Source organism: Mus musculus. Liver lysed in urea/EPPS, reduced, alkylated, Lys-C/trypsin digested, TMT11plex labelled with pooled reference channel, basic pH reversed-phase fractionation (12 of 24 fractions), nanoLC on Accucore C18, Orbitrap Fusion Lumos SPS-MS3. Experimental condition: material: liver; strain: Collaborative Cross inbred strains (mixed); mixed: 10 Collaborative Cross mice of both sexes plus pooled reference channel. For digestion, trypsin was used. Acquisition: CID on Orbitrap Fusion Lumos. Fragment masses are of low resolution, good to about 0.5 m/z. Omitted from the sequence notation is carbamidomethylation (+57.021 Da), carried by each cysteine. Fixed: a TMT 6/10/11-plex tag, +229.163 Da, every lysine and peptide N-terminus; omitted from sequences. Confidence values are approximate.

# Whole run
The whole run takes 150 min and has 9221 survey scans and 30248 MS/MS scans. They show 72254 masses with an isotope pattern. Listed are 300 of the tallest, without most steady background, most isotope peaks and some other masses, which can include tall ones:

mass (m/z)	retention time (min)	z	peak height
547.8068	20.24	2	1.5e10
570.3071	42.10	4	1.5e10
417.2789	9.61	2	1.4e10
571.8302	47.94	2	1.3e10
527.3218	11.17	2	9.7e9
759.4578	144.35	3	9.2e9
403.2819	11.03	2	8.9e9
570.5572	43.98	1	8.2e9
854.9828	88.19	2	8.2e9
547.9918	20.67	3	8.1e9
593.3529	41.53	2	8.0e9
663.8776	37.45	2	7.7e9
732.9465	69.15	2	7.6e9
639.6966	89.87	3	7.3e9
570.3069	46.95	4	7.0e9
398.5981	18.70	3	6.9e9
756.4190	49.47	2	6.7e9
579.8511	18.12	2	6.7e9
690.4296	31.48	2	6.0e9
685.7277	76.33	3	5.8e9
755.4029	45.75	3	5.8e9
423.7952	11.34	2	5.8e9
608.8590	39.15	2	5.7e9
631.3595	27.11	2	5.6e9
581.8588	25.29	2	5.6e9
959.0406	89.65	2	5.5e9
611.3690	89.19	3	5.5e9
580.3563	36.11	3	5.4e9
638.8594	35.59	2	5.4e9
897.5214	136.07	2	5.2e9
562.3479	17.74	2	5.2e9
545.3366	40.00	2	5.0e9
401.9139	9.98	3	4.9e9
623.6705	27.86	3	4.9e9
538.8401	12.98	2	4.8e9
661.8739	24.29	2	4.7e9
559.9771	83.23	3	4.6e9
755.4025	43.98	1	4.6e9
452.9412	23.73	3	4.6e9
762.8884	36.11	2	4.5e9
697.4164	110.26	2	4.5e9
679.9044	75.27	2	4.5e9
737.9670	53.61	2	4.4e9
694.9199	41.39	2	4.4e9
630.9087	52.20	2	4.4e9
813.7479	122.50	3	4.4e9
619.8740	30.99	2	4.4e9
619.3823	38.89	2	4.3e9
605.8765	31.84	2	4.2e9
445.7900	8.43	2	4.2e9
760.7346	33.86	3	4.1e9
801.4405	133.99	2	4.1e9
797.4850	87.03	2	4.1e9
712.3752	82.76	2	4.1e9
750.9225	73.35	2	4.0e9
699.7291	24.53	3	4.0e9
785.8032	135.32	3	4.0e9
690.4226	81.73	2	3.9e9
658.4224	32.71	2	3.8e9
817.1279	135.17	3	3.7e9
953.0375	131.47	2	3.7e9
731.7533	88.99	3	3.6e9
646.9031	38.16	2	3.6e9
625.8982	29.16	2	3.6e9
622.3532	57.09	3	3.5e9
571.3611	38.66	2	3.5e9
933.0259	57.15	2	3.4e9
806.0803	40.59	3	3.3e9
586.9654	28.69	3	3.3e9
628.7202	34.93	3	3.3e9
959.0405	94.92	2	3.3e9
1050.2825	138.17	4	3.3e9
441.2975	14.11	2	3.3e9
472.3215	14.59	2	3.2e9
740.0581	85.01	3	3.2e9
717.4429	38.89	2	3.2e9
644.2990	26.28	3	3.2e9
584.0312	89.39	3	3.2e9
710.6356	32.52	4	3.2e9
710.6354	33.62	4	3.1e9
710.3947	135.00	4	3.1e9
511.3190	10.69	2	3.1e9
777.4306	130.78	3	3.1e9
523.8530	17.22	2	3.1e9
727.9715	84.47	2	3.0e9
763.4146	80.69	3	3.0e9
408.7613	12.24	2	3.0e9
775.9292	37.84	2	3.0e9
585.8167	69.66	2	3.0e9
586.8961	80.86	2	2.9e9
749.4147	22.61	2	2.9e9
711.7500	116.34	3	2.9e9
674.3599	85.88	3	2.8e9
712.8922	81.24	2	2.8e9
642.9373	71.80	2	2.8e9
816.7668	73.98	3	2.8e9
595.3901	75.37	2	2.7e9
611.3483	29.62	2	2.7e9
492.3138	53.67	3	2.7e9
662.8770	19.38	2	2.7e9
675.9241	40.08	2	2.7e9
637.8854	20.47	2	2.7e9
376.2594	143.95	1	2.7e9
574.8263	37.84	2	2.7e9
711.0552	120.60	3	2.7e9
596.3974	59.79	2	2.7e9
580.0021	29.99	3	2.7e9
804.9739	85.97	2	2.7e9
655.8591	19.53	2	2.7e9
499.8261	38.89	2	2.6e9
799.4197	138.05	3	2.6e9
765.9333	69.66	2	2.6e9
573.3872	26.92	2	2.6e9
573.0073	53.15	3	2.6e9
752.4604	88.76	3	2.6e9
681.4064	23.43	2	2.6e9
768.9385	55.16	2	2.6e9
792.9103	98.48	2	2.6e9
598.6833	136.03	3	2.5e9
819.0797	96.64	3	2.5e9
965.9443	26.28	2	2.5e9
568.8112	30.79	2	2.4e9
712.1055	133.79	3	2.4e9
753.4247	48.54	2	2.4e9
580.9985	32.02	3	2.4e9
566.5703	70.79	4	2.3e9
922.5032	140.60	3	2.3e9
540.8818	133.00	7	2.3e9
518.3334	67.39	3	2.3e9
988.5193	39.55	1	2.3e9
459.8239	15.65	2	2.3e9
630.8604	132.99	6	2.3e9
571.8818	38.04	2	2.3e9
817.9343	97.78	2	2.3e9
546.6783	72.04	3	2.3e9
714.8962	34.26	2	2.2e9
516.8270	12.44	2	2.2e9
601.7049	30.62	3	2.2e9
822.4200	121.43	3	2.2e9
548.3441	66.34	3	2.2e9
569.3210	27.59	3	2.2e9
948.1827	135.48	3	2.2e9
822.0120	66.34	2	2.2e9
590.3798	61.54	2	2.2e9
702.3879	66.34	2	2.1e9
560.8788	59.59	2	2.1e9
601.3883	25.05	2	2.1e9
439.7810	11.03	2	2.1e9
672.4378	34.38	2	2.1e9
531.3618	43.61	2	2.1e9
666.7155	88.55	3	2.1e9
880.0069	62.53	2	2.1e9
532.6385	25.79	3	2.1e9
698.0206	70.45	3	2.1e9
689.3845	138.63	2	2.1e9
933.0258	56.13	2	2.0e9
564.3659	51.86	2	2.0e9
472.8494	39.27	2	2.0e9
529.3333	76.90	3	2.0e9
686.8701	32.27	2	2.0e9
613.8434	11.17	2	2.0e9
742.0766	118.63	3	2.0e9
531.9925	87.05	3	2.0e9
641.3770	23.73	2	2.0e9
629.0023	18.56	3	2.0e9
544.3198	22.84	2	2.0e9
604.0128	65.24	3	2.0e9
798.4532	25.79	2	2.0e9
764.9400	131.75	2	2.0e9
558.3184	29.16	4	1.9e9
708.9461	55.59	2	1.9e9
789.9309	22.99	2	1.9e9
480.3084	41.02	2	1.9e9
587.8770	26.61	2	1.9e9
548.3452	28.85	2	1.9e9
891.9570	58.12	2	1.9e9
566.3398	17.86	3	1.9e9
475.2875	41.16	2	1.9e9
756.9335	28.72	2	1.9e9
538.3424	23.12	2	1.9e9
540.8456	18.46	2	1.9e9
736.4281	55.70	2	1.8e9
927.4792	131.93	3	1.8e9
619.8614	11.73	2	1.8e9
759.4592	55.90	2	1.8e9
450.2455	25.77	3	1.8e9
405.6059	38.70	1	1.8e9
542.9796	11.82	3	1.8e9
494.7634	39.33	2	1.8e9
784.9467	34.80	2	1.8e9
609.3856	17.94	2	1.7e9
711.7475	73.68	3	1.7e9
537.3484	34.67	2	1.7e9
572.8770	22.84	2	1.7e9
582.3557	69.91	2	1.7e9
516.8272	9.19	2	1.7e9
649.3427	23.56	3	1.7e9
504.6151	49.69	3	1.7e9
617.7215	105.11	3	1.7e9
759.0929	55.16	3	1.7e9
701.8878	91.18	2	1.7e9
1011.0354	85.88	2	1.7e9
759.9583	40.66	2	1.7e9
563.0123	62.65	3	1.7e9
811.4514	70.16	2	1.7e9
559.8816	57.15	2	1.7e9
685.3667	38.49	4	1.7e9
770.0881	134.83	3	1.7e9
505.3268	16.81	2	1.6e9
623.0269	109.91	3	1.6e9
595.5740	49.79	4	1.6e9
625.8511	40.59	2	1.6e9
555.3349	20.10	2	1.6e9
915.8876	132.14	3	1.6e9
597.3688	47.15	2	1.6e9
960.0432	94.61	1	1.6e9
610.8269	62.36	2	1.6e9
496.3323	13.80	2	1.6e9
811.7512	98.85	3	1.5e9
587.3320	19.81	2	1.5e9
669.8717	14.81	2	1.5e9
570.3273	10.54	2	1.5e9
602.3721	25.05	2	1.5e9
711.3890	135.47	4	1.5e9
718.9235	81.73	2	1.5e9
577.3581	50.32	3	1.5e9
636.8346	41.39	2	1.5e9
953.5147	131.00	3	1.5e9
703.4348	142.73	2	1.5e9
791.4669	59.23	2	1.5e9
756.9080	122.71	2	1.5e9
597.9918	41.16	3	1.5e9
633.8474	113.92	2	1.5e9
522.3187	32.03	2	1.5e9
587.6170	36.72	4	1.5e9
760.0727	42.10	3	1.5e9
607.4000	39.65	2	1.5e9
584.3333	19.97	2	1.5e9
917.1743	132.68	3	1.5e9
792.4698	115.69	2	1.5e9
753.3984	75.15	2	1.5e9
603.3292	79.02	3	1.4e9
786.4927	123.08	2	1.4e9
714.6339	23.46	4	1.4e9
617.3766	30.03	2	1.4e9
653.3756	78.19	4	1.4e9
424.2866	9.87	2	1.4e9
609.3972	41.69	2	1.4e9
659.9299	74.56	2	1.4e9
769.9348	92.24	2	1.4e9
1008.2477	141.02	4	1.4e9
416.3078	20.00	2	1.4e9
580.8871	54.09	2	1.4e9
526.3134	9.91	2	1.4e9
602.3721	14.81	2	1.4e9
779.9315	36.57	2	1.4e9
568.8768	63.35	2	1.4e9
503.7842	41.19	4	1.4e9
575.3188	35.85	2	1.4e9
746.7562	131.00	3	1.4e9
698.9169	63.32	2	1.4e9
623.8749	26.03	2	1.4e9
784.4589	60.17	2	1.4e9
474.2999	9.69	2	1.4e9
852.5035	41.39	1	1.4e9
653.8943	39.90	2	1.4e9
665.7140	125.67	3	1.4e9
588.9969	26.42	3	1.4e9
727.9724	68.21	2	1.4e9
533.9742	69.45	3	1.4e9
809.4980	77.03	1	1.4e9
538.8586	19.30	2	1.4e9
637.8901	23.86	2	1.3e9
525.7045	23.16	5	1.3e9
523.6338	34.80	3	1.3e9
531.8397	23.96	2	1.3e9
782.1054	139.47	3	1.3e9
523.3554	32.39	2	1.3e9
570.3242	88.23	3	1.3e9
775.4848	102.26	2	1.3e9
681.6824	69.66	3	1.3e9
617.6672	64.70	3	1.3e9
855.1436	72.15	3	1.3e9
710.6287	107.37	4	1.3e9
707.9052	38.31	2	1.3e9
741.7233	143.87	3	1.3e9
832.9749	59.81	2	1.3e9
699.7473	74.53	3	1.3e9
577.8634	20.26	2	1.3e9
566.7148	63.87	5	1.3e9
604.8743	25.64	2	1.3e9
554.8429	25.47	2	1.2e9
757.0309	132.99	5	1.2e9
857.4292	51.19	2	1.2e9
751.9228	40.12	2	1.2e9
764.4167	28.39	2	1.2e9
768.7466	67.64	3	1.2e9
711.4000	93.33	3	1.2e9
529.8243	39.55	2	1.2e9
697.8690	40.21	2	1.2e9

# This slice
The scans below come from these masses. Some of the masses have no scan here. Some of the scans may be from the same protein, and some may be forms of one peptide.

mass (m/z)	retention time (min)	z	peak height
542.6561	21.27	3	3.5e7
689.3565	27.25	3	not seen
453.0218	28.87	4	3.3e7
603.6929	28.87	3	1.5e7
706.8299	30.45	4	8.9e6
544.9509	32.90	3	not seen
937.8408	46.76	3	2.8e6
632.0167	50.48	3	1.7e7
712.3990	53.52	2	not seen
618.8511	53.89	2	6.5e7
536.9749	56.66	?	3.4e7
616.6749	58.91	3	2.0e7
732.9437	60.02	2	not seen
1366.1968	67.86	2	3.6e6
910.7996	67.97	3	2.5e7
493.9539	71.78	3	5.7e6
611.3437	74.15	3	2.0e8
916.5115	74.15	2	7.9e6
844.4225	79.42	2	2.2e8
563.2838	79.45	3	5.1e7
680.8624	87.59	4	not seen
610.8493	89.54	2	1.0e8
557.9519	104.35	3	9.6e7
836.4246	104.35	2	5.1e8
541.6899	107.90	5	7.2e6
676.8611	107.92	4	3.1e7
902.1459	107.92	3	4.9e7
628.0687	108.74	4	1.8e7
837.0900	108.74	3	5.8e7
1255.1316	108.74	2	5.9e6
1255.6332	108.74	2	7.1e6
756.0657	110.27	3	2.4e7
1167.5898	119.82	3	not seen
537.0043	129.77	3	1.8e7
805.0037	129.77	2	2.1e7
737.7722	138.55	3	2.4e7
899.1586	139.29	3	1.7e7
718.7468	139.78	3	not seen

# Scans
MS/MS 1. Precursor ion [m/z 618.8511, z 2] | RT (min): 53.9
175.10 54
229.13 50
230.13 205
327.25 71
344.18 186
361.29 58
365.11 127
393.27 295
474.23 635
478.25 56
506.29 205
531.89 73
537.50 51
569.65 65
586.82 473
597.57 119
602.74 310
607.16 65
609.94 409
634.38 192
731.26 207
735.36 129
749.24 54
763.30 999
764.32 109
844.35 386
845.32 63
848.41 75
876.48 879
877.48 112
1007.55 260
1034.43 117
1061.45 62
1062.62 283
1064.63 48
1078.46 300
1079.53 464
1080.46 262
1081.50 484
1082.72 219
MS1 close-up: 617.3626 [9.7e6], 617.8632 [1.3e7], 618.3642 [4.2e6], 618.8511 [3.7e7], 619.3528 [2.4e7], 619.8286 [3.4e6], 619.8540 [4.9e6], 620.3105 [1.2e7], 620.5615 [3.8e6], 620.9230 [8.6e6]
Peaks accounted for:
- y1 +R, 175.10
- y2 +W, 361.29
- y3 +L, 474.23
- y5 +QE, 731.26
- y6 +I, 844.35
- b1 +Y, 393.27
- b2 +I, 506.29
- b3 +Q, 634.38
- b4 +E, 763.30
- b5 +L, 876.48
- b6 +W, 1062.62
- y2-NH3, 344.18
- a1, 365.11
- a2, 478.25
- a4, 735.36
- a5, 848.41
- prec-H2O++, 609.94
- b4 isotope, 764.32
- y6 isotope, 845.32
- b5 isotope, 877.48
Peptide call: YIQELWR
Reliability: high, 99%
Competing matches: none
From: Large ribosomal subunit protein eL15 (Rpl15, Q9CZM2)

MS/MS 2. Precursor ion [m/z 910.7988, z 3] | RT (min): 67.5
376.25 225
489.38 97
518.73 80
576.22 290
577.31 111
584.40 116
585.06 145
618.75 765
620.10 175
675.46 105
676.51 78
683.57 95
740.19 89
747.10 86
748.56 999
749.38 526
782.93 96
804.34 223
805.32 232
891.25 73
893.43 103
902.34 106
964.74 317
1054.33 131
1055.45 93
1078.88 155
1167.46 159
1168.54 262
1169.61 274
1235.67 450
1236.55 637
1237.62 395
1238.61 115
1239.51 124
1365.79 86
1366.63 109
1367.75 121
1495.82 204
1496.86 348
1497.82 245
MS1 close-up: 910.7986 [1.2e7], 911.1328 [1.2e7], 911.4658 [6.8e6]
Peaks accounted for:
- y1 +K, 376.25
- y2 +I, 489.38
- y3 +S, 576.22
- y4 +V, 675.46
- y9, 1235.67
- y9++, 618.75
- y11++ +QE, 747.10
- b7, 891.25
- b8 +Y, 1054.33
- b9 +I, 1167.46
- b9++, 584.40
- b10++ +A, 620.10
- b11 +Q, 1366.63
- b12 +E, 1495.82
- b12++, 748.56
- b6 or y5, 804.34
- y3 isotope, 577.31
- b8 isotope, 1055.45
Peptide call: NGSCGVSYIAQEPGNYEVSIK
Reliability: high, 99%
Competing matches: none
From: Filamin-B (Flnb, Q80X90)

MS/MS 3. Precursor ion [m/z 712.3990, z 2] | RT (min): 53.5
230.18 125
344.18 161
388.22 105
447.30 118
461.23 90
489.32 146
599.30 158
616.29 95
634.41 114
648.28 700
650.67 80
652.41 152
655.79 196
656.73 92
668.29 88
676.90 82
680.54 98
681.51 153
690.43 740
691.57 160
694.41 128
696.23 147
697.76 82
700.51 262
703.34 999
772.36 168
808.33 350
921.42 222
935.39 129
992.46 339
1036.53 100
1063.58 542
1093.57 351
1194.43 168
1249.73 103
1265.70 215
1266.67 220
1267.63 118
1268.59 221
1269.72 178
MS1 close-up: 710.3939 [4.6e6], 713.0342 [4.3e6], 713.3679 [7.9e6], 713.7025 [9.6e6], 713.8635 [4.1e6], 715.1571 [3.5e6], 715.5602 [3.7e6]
Peaks accounted for:
- y5, 616.29
- y7 +GV, 772.36
- y8 +Y, 935.39
- y9 +T, 1036.53
- y10 +G, 1093.57
- b2 +TG, 388.22
- b3 +T, 489.32
- b4 +Y, 652.41
- b6 +GV, 808.33
- b7 +L, 921.42
- b8 +A, 992.46
- b9 +A, 1063.58
- b10 +W, 1249.73
- y2-NH3, 344.18
- y5-NH3, 599.30
- b4-H2O, 634.41
- a3, 461.23
- prec-H2O++, 703.34
Peptide call: TGTYGVLAAWR
Reliability: high, 99%
Competing matches: none
From: Intercellular adhesion molecule 2 (Icam2, P35330)

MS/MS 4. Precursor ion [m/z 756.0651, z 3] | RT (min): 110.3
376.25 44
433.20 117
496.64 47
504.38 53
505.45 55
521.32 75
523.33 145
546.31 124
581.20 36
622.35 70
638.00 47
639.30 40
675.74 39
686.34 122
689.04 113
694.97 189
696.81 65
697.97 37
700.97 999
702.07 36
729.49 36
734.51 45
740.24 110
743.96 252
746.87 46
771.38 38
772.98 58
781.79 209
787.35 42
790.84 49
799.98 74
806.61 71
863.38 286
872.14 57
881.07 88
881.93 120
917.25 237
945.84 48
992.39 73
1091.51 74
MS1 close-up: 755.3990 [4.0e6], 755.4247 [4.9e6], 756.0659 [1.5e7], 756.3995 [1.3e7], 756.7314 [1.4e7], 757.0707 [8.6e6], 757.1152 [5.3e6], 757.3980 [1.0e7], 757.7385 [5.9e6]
Peaks accounted for:
- y2 +KF, 523.33
- y3 +Y, 686.34
- y4 +T, 787.35
- y9++, 638.00
- b6, 992.39
- b7 +V, 1091.51
- b7++, 546.31
- b9++ +GE, 639.30
- b10++ +D, 696.81
- b11++ +S, 740.24
- b12++ +T, 790.84
- b12-H2O++, 781.79
- b13-H2O++, 863.38
Peptide call: VLNSYWVGEDSTYKF
Reliability: fairly high, 90%
Competing matches: none
From: Large ribosomal subunit protein eL15 (Rpl15, Q9CZM2)

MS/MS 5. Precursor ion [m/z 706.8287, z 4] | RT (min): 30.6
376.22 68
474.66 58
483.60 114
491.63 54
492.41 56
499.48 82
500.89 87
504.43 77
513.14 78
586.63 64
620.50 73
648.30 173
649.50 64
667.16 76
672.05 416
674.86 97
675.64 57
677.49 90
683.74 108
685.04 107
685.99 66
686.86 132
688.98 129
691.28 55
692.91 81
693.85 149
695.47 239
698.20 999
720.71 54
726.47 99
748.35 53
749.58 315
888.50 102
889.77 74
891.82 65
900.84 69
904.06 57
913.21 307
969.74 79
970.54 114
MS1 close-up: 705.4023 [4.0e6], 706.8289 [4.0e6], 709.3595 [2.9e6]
Peaks accounted for:
- y6, 648.30
- y7 +T, 749.58
- y9++ +NH, 500.89
- b7, 888.50
- b11++, 748.35
- b14++ +LTD, 913.21
- b16+++ +NH, 692.91
- b5-H2O or b17+++, 726.47
- y6 isotope, 649.50
Peptide call: SPENSGSHFCYLTDNHTSVVGMR
Reliability: high, 99%
Competing matches: none
From: Molybdenum cofactor sulfurase (Mocos, Q14CH1)

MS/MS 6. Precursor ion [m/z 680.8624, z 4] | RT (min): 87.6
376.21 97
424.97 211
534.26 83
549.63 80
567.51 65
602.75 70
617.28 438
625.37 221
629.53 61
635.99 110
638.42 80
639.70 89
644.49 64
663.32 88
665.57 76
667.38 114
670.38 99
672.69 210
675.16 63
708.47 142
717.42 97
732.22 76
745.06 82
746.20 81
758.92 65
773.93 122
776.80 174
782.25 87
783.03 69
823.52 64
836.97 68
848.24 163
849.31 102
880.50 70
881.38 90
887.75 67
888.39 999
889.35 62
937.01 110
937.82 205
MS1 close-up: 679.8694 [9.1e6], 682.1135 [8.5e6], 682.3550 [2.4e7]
Peaks accounted for:
- y1 +K, 376.21
- y3 +SA, 534.26
- y6 +PGC, 848.24
- y6++, 424.97
- y10++, 644.49
- y13++ +ASA, 758.92
- b7++, 567.51
- b8++ +A, 602.75
- b9++ +A, 638.42
- b11++ +SA, 717.42
- b12++ +I, 773.93
- b14++ +VN, 880.50
- b15++ +L, 937.01
- b11-H2O++, 708.47
- y6 isotope, 849.31
Peptide call: HEM(ox)VVYEAASAIVNLPGCSAK
Reliability: high, 98%
Competing matches: none
From: Coatomer subunit gamma-1 (Copg1, Q9QZE5)

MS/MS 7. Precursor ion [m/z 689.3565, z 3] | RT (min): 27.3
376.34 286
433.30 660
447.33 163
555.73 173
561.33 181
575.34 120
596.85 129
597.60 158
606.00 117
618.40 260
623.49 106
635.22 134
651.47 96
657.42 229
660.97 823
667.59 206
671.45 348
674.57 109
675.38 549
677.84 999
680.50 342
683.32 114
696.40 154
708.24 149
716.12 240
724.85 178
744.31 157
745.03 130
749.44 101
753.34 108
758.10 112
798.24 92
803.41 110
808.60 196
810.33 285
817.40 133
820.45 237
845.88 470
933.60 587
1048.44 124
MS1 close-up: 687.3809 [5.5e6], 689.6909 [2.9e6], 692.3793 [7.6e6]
Peaks accounted for:
- y1 +K, 376.34
- y2 +G, 433.30
- y3 +Q, 561.33
- y4 +G, 618.40
- y5 +G, 675.38
- b4, 749.44
- b5 +A, 820.45
- b6 +I, 933.60
- b7 +D, 1048.44
- b8++ +T, 575.34
- b10++ +NG, 660.97
- b11++ +A, 696.40
- b12++ +G, 724.85
- b13++ +G, 753.34
- b14++ +Q, 817.40
- b15++ +G, 845.88
- y5-H2O, 657.42
- b9-H2O++, 623.49
- b14-H2O++, 808.60
- y7 or b5-NH3, 803.41
Peptide call: DQEFAIDTNGAGGQGK
Reliability: high, 99%
Competing matches: none
From: Filamin-B (Flnb, Q80X90)

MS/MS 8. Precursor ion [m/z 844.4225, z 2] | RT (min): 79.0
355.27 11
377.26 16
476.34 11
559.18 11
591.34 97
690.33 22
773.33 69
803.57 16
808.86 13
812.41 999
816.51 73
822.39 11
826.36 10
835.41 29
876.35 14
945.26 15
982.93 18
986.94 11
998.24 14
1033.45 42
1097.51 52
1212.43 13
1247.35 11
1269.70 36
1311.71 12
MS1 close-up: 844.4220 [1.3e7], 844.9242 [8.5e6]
Peaks accounted for:
- y6, 812.41
- y8 +VW, 1097.51
- b3 +FVD, 591.34
- b4 +V, 690.33
- b8, 1269.70
- prec-H2O++, 835.41
Peptide call: FVDVWTYEM(ox)PR
Reliability: high, 99%
Competing matches: none
From: UDP-glucuronosyltransferase 2B17 (Ugt2b17, P17717)

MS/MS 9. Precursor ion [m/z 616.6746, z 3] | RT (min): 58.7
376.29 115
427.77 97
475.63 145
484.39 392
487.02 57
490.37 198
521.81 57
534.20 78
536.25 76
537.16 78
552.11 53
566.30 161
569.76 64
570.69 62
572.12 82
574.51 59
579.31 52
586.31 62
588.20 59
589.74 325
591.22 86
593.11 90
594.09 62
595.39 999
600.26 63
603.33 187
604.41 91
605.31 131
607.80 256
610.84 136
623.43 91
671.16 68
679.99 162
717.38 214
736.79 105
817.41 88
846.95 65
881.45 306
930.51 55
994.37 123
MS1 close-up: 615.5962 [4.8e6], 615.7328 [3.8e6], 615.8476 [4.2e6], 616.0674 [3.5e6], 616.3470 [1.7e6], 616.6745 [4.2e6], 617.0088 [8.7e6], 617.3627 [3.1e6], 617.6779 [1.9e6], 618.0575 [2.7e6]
Peaks accounted for:
- y1 +K, 376.29
- y2 +N, 490.37
- y3 +L, 603.33
- y4 +N, 717.38
- y5++ +H, 427.77
- y6++ +L, 484.39
- b5, 881.45
- b6 +L, 994.37
- b7++ +H, 566.30
- b8++ +N, 623.43
- b9++ +L, 679.99
- y3-NH3, 586.31
- b10++ or y10++, 736.79
- prec-H2O+++, 610.84
- y3 isotope, 604.41
Peptide call: M(ox)FIEDLHNLNK
Reliability: high, 99%
Competing matches: none
From: Large ribosomal subunit protein mL51 (Mrpl51, Q9CPY1)

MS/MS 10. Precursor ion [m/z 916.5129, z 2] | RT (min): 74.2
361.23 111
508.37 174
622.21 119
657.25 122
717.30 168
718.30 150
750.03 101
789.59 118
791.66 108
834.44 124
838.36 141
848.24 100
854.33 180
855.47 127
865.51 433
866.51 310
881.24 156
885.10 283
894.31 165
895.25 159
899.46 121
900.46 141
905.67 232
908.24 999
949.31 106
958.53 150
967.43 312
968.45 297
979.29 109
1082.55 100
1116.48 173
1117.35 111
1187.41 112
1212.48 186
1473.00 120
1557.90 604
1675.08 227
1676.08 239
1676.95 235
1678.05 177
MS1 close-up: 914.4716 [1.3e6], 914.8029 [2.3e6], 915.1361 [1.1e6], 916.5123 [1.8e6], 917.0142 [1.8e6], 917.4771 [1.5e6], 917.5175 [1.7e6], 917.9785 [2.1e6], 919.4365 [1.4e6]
Peaks accounted for:
- y4, 717.30
- y5 +H, 854.33
- y6 +L, 967.43
- y7 +D, 1082.55
- b1 +M, 361.23
- b2 +F, 508.37
- b5 +IED, 865.51
- b8-NH3, 1212.48
- prec-NH3++, 908.24
- y5 isotope, 855.47
- b5 isotope, 866.51
Peptide call: MFIEDLHNLNK
Reliability: high, 99%
Competing matches: none
From: Large ribosomal subunit protein mL51 (Mrpl51, Q9CPY1)

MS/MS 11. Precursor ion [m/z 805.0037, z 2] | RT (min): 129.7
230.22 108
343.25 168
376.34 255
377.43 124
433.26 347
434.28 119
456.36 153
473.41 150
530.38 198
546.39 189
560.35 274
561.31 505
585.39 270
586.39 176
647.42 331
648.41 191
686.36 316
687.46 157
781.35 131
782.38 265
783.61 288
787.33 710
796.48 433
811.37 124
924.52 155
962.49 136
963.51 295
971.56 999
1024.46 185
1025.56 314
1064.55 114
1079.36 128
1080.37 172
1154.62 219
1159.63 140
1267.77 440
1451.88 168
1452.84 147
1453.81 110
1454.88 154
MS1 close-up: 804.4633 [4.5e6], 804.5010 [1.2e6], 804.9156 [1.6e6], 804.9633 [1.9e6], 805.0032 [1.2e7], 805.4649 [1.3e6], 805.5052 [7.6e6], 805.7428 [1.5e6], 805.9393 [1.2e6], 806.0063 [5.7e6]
Peaks accounted for:
- y1 +K, 376.34
- y2 +G, 433.26
- y3 +L, 546.39
- y4 +T, 647.42
- b1 +I, 343.25
- b2 +L, 456.36
- b3 +E, 585.39
- b4 +T, 686.36
- b6 +LY, 962.49
- prec-H2O++, 796.48
- y2 isotope, 434.28
- b4 isotope, 687.46
Peptide call: ILETLYTLGK
Reliability: high, 99%
Competing matches: none
From: FHF complex subunit HOOK interacting protein 2A (Fhip2a, Q8CDM8)

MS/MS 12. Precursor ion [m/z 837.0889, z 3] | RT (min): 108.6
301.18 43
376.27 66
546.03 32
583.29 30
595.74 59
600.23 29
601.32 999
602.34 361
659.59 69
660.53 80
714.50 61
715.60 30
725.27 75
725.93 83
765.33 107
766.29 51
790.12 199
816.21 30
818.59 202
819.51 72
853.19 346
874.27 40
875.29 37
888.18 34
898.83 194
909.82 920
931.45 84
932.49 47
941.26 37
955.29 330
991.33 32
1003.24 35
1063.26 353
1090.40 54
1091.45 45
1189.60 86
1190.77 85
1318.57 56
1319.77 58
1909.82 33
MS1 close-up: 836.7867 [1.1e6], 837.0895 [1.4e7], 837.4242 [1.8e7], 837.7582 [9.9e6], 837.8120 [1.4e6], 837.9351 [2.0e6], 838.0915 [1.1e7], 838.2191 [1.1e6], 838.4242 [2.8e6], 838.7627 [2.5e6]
Peaks accounted for:
- y1 +K, 376.27
- y3 +PQ, 601.32
- y3++, 301.18
- y4 +I, 714.50
- y6 +GC, 931.45
- b4, 765.33
- b6 +PE, 991.33
- b7 +V, 1090.40
- b8 +V, 1189.60
- b9 +E, 1318.57
- b10++ +M, 725.27
- b11++ +E, 790.12
- b12++ +G, 818.59
- b13++ +C, 898.83
- b14++ +I, 955.29
- y3-H2O, 583.29
- y3 isotope, 602.34
- y4 isotope, 715.60
- b4 isotope, 766.29
- y6 isotope, 932.49
- b7 isotope, 1091.45
Peptide call: YEGWPEVVEMEGCIPQK
Reliability: high, 99%
Competing matches: none
From: Protein FAM3C (Fam3c, Q91VU0)

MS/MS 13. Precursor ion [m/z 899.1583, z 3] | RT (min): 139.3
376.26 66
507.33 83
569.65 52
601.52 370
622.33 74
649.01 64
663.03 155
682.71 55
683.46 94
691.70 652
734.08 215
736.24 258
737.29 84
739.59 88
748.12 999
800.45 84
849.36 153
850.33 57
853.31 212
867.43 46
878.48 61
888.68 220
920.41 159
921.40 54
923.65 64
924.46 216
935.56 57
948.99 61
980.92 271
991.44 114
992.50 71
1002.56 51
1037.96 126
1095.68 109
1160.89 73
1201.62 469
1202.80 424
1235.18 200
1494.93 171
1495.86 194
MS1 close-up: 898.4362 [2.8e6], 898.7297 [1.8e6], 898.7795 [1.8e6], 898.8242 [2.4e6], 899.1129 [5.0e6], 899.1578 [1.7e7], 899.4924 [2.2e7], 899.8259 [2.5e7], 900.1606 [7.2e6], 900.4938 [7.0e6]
Peaks accounted for:
- y1 +K, 376.26
- y2 +M, 507.33
- y3 +D, 622.33
- y4 +N, 736.24
- y5 +I, 849.36
- y6 +A, 920.41
- y7 +A, 991.44
- y9 +PI, 1201.62
- y9++, 601.52
- b8++, 569.65
- b9++ +W, 663.03
- b10++ +G, 691.70
- b11++ +L, 748.12
- b13++ +PI, 853.31
- b14++ +A, 888.68
- b15++ +A, 924.46
- b16++ +I, 980.92
- b17++ +N, 1037.96
- y10-H2O++, 649.01
- b6-H2O, 935.56
- y4 isotope, 737.29
- y5 isotope, 850.33
- y7 isotope, 992.50
- y9 isotope, 1202.80
Peptide call: HFWGPVANWGLPIAAINDMK
Reliability: high, 99%
Competing matches: none
From: Mitochondrial pyruvate carrier 1 (Mpc1, P63030)

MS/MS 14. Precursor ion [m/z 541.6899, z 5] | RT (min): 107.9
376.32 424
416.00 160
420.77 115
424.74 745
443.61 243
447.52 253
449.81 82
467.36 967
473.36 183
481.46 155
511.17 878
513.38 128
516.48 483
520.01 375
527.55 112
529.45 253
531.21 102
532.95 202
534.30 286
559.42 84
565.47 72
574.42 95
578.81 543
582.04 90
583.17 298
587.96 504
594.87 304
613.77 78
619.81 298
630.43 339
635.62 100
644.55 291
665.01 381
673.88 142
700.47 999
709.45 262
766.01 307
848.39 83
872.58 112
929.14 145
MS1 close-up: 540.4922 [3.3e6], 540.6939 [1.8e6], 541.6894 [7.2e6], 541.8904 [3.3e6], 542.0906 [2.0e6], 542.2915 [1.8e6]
Relative to scan 6, this peptide measures about 16.01 Da lighter. The peaks in common include scan 6's y1, y3, y6, y6++ and y10++. Shifted by that mass, divided by the ion's charge: scan 6's b7++ to 559.42, b8++ to 594.87, b9++ to 630.43, b11++ to 709.45, b12++ to 766.01.
Peaks accounted for:
- y1 +K, 376.32
- y2 +A, 447.52
- y3 +S, 534.30
- y6 +PGC, 848.39
- y6++, 424.74
- y7++ +L, 481.46
- y9++ +VN, 587.96
- y10++ +I, 644.55
- b7++, 559.42
- b8++ +A, 594.87
- b9++ +A, 630.43
- b10++ +S, 673.88
- b11++ +A, 709.45
- b12++ +I, 766.01
- b14++ +VN, 872.58
- b15++ +L, 929.14
- b10-H2O++, 665.01
Peptide call: HEMVVYEAASAIVNLPGCSAK
Reliability: high, 99%
Competing matches: none
From: Coatomer subunit gamma-1 (Copg1, Q9QZE5)

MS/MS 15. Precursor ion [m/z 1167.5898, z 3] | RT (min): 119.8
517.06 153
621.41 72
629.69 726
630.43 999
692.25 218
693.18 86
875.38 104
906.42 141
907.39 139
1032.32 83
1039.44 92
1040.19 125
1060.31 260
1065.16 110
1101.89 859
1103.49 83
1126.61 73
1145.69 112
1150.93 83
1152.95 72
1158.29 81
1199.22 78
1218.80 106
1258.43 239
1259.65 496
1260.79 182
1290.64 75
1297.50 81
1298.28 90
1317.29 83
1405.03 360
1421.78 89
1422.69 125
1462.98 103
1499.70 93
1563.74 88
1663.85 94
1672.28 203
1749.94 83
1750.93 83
Peaks accounted for:
- y7, 1032.32
- y7++, 517.06
- y9 +PE, 1258.43
- y9++, 629.69
- y16++, 1039.44
- y22++, 1297.50
- b4, 692.25
- b6 +TI, 906.42
- b12, 1421.78
- b9-H2O, 1103.49
- b4 isotope, 693.18
Peptide call: FTVDTISAGQGDVMVFVEDPEGNKEEAR picked at isotope +2
Reliability: very low, 30%
Competing matches: FTVDTISAGQGDVMVFVEDPEGN(deam)KEEAR picked at isotope +1 (very low, 30%)
From: Filamin-B (Flnb, Q80X90), if the peptide is right

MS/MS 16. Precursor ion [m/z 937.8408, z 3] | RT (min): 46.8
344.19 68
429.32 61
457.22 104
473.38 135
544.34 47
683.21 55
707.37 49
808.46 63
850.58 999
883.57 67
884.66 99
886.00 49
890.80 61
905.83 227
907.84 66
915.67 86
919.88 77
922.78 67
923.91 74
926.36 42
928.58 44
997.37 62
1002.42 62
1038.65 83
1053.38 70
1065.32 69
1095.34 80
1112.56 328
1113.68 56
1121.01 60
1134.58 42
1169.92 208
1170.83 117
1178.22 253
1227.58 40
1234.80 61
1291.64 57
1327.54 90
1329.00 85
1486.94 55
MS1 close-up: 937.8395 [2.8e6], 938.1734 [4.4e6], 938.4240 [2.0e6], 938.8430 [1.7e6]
Peaks accounted for:
- y2 +PK, 473.38
- y3 +A, 544.34
- y4 +Y, 707.37
- y5 +T, 808.46
- y12, 1486.94
- y14++ +GR, 850.58
- y18++, 1065.32
- y20++ +PE, 1178.22
- y21++ +L, 1234.80
- b1 +N, 344.19
- b2 +L, 457.22
- b4 +PE, 683.21
- b6 +SL, 883.57
- b7 +N, 997.37
- b8 +N(deam), 1112.56
- b17++, 1002.42
- b18++ +T, 1053.38
- b19++ +Y, 1134.58
- b15-H2O++, 915.67
- a2, 429.32
- b20++ or y20-NH3++, 1169.92
- b8 isotope, 1113.68
Peptide call: NLPESLNN(deam)GRPQPAEGVTYAPK
Reliability: high, 98%
Competing matches: none
From: Methionyl-tRNA formyltransferase, mitochondrial (Mtfmt, Q9D799)

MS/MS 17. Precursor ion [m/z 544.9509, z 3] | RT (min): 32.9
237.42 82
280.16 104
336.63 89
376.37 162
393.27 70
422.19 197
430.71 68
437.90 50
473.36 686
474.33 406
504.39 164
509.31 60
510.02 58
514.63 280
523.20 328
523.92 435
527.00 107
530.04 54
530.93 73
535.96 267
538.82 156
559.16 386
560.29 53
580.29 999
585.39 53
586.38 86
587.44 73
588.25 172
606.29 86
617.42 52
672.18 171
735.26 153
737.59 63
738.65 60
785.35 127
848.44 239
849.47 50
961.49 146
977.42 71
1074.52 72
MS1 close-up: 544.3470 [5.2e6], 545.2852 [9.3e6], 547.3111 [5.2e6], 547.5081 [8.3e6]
Peaks accounted for:
- y3 +SCR, 422.19
- y4 +H, 559.16
- y4++, 280.16
- y5 +I, 672.18
- y5++, 336.63
- y6 +L, 785.35
- y6++, 393.27
- y8++ +FL, 523.20
- b2 +EN, 473.36
- b3 +D, 588.25
- b4 +F, 735.26
- b5 +L, 848.44
- b6 +L, 961.49
- b7 +I, 1074.52
- b8++ +H, 606.29
- prec-H2O+++, 538.82
- b5 isotope, 849.47
Peptide call: ENDFLLIHSCR
Reliability: high, 99%
Competing matches: none
From: GRB2-associated and regulator of MAPK protein (Garem1, Q3UFT3)

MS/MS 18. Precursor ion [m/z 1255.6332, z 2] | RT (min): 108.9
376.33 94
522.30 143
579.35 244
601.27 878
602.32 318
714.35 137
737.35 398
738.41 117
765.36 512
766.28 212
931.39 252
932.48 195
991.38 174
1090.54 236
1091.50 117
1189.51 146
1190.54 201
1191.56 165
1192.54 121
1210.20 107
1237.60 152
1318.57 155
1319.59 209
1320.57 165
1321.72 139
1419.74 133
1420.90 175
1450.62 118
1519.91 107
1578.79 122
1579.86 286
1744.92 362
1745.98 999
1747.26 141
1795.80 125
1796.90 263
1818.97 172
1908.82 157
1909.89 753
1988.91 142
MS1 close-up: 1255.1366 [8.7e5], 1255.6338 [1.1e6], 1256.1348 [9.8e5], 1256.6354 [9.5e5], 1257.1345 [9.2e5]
Peaks accounted for:
- y1 +K, 376.33
- y3 +PQ, 601.27
- y4 +I, 714.35
- y6 +GC, 931.39
- y8 +ME, 1191.56
- y9 +E, 1320.57
- y10 +V, 1419.74
- y13 +PEV, 1744.92
- b2 +YE, 522.30
- b3 +G, 579.35
- b4 +W, 765.36
- b6 +PE, 991.38
- b7 +V, 1090.54
- b8 +V, 1189.51
- b9 +E, 1318.57
- b11 +ME, 1578.79
- b13 +GC, 1795.80
- b14 +I, 1908.82
- a4, 737.35
- y3 isotope, 602.32
- b4 isotope, 766.28
- b7 isotope, 1091.50
- y8 isotope, 1192.54
- y9 isotope, 1321.72
Peptide call: YEGWPEVVEMEGCIPQK picked at isotope +1
Reliability: high, 99%
Competing matches: none
From: Protein FAM3C (Fam3c, Q91VU0)

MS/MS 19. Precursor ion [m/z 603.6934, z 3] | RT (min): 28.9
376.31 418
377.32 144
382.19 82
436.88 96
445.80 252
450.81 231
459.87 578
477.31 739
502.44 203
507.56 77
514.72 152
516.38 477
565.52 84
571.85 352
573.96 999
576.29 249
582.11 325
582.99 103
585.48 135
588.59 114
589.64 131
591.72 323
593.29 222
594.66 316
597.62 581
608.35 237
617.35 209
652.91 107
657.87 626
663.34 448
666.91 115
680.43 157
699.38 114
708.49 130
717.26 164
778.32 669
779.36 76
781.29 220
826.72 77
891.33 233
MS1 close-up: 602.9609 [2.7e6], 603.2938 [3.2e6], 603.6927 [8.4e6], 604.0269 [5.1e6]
Peaks accounted for:
- y1 +K, 376.31
- y2 +T, 477.31
- y3 +V, 576.29
- y4 +S, 663.34
- y5 +D, 778.32
- y6 +L, 891.33
- y7++ +H, 514.72
- y8++ +T, 565.52
- b4, 680.43
- b5 +T, 781.29
- b6++ +H, 459.87
- b7++ +L, 516.38
- b8++ +D, 573.96
- b9++ +S, 617.35
- b10++ +V, 666.91
- b11++ +T, 717.26
- b6-H2O++, 450.81
- b9-H2O++, 608.35
- b11-H2O++, 708.49
- prec-H2O+++, 597.62
- y1 isotope, 377.32
- y5 isotope, 779.36
Peptide call: IHSLTHLDSVTK
Reliability: high, 99%
Competing matches: none
From: Lys-63-specific deubiquitinase BRCC36 (Brcc3, P46737)

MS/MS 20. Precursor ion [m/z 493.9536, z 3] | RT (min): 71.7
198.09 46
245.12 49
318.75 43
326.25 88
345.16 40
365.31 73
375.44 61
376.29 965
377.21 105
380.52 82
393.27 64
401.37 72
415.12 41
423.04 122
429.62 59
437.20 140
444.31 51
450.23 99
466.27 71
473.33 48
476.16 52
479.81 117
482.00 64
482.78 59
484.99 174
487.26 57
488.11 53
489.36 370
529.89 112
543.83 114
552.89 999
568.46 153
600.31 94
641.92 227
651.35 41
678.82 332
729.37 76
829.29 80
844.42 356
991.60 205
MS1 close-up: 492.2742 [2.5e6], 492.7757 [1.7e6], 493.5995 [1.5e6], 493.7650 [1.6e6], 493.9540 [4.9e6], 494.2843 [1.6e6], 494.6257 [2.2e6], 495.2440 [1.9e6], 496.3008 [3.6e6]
Peaks accounted for:
- y1 +K, 376.29
- y2 +L, 489.36
- y2++, 245.12
- y3++ +F, 318.75
- b2 +QE, 487.26
- b3 +L, 600.31
- b4 +E, 729.37
- b4++, 365.31
- b5 +D, 844.42
- b5++, 423.04
- b6 +F, 991.60
- b7++ +L, 552.89
- b7-H2O++, 543.83
- y1 isotope, 377.21
Peptide call: QELEDFLK
Reliability: high, 99%
Competing matches: none
From: Rab GTPase-binding effector protein 1 (Rabep1, O35551)

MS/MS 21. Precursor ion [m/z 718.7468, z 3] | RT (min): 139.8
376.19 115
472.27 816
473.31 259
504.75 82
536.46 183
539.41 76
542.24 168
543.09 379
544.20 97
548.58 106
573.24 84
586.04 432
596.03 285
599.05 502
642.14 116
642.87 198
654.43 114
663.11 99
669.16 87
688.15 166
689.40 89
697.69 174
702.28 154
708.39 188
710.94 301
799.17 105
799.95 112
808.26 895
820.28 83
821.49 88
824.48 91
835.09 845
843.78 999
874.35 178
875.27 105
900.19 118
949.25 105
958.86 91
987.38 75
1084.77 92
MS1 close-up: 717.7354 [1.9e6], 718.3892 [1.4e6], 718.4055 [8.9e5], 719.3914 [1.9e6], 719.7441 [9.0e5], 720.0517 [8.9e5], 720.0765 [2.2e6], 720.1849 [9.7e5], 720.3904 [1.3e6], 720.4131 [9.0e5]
Peaks accounted for: -
Peptide call: no reliable match

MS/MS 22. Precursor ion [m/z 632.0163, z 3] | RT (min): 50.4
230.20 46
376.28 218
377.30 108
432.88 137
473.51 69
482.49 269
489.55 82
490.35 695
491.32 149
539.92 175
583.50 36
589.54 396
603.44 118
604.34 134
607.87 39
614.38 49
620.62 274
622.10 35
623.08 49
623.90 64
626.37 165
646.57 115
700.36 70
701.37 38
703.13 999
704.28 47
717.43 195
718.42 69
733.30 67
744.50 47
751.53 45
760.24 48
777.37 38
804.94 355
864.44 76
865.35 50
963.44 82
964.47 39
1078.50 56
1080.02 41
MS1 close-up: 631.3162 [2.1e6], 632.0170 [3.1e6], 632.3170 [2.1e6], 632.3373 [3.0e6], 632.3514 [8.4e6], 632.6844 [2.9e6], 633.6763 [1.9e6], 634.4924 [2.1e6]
Peaks accounted for:
- y1 +K, 376.28
- y2 +N, 490.35
- y3 +I, 603.44
- y4 +N, 717.43
- b5, 733.30
- b6 +M, 864.44
- b6++, 432.88
- b7 +V, 963.44
- b7++, 482.49
- b8 +D, 1078.50
- b8++, 539.92
- b9++ +V, 589.54
- b10++ +N, 646.57
- b11++ +I, 703.13
- y4-NH3, 700.36
- y9-H2O++, 607.87
- prec-H2O+++, 626.37
- y2 isotope, 491.32
- y4-NH3 isotope, 701.37
- y4 isotope, 718.42
- b6 isotope, 865.35
- b7 isotope, 964.47
Peptide call: TTTEAMVDVNINK
Reliability: high, 99%
Competing matches: none
From: 3-hydroxy-3-methylglutaryl-coenzyme A reductase (Hmgcr, Q01237)

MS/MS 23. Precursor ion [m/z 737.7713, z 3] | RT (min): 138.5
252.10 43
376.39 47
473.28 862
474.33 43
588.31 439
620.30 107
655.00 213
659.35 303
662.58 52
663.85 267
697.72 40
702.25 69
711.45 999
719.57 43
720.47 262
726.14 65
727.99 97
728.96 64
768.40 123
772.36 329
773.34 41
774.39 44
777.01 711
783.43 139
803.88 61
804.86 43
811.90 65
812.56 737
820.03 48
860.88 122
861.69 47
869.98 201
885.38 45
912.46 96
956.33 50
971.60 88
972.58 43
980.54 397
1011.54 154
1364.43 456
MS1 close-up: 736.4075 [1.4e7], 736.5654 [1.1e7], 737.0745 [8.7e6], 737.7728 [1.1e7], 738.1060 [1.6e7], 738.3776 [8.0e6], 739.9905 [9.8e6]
Peaks accounted for:
- y1 +K, 376.39
- y2 +P, 473.28
- y3 +D, 588.31
- y4 +A, 659.35
- y5 +L, 772.36
- y6 +I, 885.38
- b5, 783.43
- b6 +E, 912.46
- b7 +V, 1011.54
- b9++ +NN, 620.30
- b10++ +S, 663.85
- b11++ +I, 720.47
- b12++ +L, 777.01
- b13++ +A, 812.56
- y13-H2O++, 811.90
- b10-H2O++, 655.00
- b11-H2O++, 711.45
- b14-H2O++, 860.88
- b12-H2O++ or b12-NH3++, 768.40
- y2 isotope, 474.33
- y5 isotope, 773.34
Peptide call: LLDLVEVNNSILADPK
Reliability: high, 99%
Competing matches: none
From: Methionyl-tRNA formyltransferase, mitochondrial (Mtfmt, Q9D799)

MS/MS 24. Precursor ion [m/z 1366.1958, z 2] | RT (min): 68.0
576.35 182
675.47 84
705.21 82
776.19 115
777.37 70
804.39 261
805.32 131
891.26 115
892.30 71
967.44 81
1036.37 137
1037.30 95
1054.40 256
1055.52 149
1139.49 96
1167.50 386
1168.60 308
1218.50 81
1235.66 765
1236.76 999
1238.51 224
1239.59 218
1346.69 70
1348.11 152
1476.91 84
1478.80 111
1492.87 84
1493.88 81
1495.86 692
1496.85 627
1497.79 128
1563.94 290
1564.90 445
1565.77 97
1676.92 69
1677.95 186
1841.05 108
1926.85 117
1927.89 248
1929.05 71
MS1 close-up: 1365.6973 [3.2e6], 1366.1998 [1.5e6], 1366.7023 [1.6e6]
Peaks accounted for:
- y3 +SIK, 576.35
- y4 +V, 675.47
- y6 +YE, 967.44
- y9 +PGN, 1235.66
- y11 +QE, 1492.87
- y12 +A, 1563.94
- y13 +I, 1676.92
- b5, 705.21
- b7 +VS, 891.26
- b8 +Y, 1054.40
- b9 +I, 1167.50
- b10 +A, 1238.51
- b16, 1926.85
- y10-H2O, 1346.69
- b8-H2O, 1036.37
- a9, 1139.49
- b6 or y5, 804.39
- b7 isotope, 892.30
- b8-H2O isotope, 1037.30
- b8 isotope, 1055.52
- b9 isotope, 1168.60
- b10 isotope, 1239.59
- y11 isotope, 1493.88
Peptide call: NGSCGVSYIAQEPGNYEVSIK picked at isotope +1
Reliability: medium, 80%
Competing matches: N(deam)GSCGVSYIAQEPGNYEVSIK (very low, 15%)
From: Filamin-B (Flnb, Q80X90)

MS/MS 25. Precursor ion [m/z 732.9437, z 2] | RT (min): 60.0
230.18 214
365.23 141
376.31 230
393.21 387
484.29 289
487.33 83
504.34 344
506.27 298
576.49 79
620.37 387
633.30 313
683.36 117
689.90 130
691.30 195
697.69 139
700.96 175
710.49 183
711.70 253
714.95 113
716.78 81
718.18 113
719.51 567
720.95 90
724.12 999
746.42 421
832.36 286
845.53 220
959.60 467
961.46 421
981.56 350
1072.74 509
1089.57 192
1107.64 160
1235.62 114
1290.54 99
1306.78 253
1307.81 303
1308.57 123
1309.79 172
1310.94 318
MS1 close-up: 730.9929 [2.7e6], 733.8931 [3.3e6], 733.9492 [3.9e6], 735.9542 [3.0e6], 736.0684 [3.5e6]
Peaks accounted for:
- y1 +K, 376.31
- y2 +Q, 504.34
- y3 +E, 633.30
- y4 +L, 746.42
- y5 +V, 845.53
- y6 +N, 959.60
- y7 +L, 1072.74
- b1 +Y, 393.21
- b2 +L, 506.27
- b3 +N, 620.37
- b4 +V, 719.51
- b5 +L, 832.36
- b6 +E, 961.46
- b7 +Q, 1089.57
- y2-NH3, 487.33
- a1, 365.23
- prec-H2O++, 724.12
Peptide call: YLNVLEQK
Reliability: high, 99%
Competing matches: none
From: Coatomer subunit gamma-1 (Copg1, Q9QZE5)

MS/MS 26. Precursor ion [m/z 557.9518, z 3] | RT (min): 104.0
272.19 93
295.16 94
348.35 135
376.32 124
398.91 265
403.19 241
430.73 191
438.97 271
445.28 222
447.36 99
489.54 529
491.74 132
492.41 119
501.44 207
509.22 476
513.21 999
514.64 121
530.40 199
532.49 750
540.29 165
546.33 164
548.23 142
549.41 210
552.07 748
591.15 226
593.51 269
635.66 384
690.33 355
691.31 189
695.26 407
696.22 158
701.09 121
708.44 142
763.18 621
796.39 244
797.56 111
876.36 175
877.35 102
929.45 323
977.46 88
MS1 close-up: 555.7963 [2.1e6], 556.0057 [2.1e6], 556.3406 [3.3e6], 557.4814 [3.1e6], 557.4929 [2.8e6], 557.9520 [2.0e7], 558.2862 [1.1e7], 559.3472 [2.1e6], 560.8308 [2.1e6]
Compared with scan 8, this peptide measures about 16.00 Da lighter. The peaks in common include that scan's b3 and b4. Shifted by that mass: scan 8's y6 to 796.39.
Peaks accounted for:
- y2 +PR, 272.19
- y3 +M, 403.19
- y5 +YE, 695.26
- y5++, 348.35
- y6 +T, 796.39
- y6++, 398.91
- y7++ +W, 491.74
- b3 +FVD, 591.15
- b4 +V, 690.33
- b5 +W, 876.36
- b5++, 438.97
- b6 +T, 977.46
- b6++, 489.54
- b8++ +YE, 635.66
- b9++ +M, 701.09
- y4 or y8-H2O++, 532.49
- prec-H2O+++, 552.07
- b4 isotope, 691.31
- y5 isotope, 696.22
- y6 isotope, 797.56
- b5 isotope, 877.35
Peptide call: FVDVWTYEMPR
Reliability: high, 99%
Competing matches: none
From: UDP-glucuronosyltransferase 2B17 (Ugt2b17, P17717)

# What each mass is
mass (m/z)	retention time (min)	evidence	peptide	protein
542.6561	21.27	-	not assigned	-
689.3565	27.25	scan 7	DQEFAIDTNGAGGQGK	Flnb
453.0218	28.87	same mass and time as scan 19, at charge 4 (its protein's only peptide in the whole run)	IHSLTHLDSVTK	Brcc3 (rests on one peptide)
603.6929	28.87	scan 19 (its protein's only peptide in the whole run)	IHSLTHLDSVTK	Brcc3 (rests on one peptide)
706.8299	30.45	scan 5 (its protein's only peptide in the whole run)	SPENSGSHFCYLTDNHTSVVGMR	Mocos (rests on one peptide)
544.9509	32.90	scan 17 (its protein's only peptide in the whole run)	ENDFLLIHSCR	Garem1 (rests on one peptide)
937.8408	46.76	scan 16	NLPESLNN(deam)GRPQPAEGVTYAPK	Mtfmt
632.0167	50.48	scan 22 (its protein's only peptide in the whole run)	TTTEAMVDVNINK	Hmgcr (rests on one peptide)
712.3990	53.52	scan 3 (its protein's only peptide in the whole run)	TGTYGVLAAWR	Icam2 (rests on one peptide)
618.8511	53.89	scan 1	YIQELWR	Rpl15
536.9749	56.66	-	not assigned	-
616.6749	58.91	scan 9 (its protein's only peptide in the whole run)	M(ox)FIEDLHNLNK	Mrpl51 (rests on one peptide)
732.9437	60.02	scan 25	YLNVLEQK	Copg1
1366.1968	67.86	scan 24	NGSCGVSYIAQEPGNYEVSIK picked at isotope +1 (uncertain)	Flnb
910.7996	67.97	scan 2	NGSCGVSYIAQEPGNYEVSIK	Flnb
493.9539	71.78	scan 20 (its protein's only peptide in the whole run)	QELEDFLK	Rabep1 (rests on one peptide)
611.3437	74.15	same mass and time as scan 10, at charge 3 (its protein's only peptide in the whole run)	MFIEDLHNLNK	Mrpl51 (rests on one peptide)
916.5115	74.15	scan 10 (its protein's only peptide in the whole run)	MFIEDLHNLNK	Mrpl51 (rests on one peptide)
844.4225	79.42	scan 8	FVDVWTYEM(ox)PR	Ugt2b17
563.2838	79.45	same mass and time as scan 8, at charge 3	FVDVWTYEM(ox)PR	Ugt2b17
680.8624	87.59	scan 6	HEM(ox)VVYEAASAIVNLPGCSAK	Copg1
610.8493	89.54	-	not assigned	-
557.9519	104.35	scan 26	FVDVWTYEMPR	Ugt2b17
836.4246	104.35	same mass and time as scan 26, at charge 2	FVDVWTYEMPR	Ugt2b17
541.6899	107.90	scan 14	HEMVVYEAASAIVNLPGCSAK	Copg1
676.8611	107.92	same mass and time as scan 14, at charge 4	HEMVVYEAASAIVNLPGCSAK	Copg1
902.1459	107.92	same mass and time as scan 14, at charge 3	HEMVVYEAASAIVNLPGCSAK	Copg1
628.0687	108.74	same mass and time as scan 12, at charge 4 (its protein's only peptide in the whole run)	YEGWPEVVEMEGCIPQK	Fam3c (rests on one peptide)
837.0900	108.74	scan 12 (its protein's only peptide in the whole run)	YEGWPEVVEMEGCIPQK	Fam3c (rests on one peptide)
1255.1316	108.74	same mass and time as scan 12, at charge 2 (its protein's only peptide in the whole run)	YEGWPEVVEMEGCIPQK	Fam3c (rests on one peptide)
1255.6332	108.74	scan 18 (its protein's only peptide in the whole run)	YEGWPEVVEMEGCIPQK picked at isotope +1	Fam3c (rests on one peptide)
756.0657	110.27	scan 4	VLNSYWVGEDSTYKF	Rpl15
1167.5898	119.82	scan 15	FTVDTISAGQGDVMVFVEDPEGNKEEAR picked at isotope +2 (only a guess)	Flnb, if the peptide is right
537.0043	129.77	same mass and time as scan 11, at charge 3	ILETLYTLGK	Fhip2a
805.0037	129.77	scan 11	ILETLYTLGK	Fhip2a
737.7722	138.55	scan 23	LLDLVEVNNSILADPK	Mtfmt
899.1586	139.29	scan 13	HFWGPVANWGLPIAAINDMK	Mpc1
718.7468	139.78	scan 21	not assigned	-

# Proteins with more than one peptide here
- Scans 1 and 4: 2 peptides of Large ribosomal subunit protein eL15 (Rpl15, Q9CZM2). These scans cover residues 6-12 and 115-129 of its 204 residues.
- Scans 2, 7 and 24: 2 peptides of Filamin-B (Flnb, Q80X90). These scans cover residues 961-976 and 2245-2265 of its 2602 residues. Scan 15 may belong here too.
- Scans 6, 14 and 25: 2 peptides of Coatomer subunit gamma-1 (Copg1, Q9QZE5). These scans cover residues 263-283 and 531-538 of its 874 residues.
- Scans 16 and 23: 2 peptides of Methionyl-tRNA formyltransferase, mitochondrial (Mtfmt, Q9D799). These scans cover residues 217-238 and 280-295 of its 386 residues.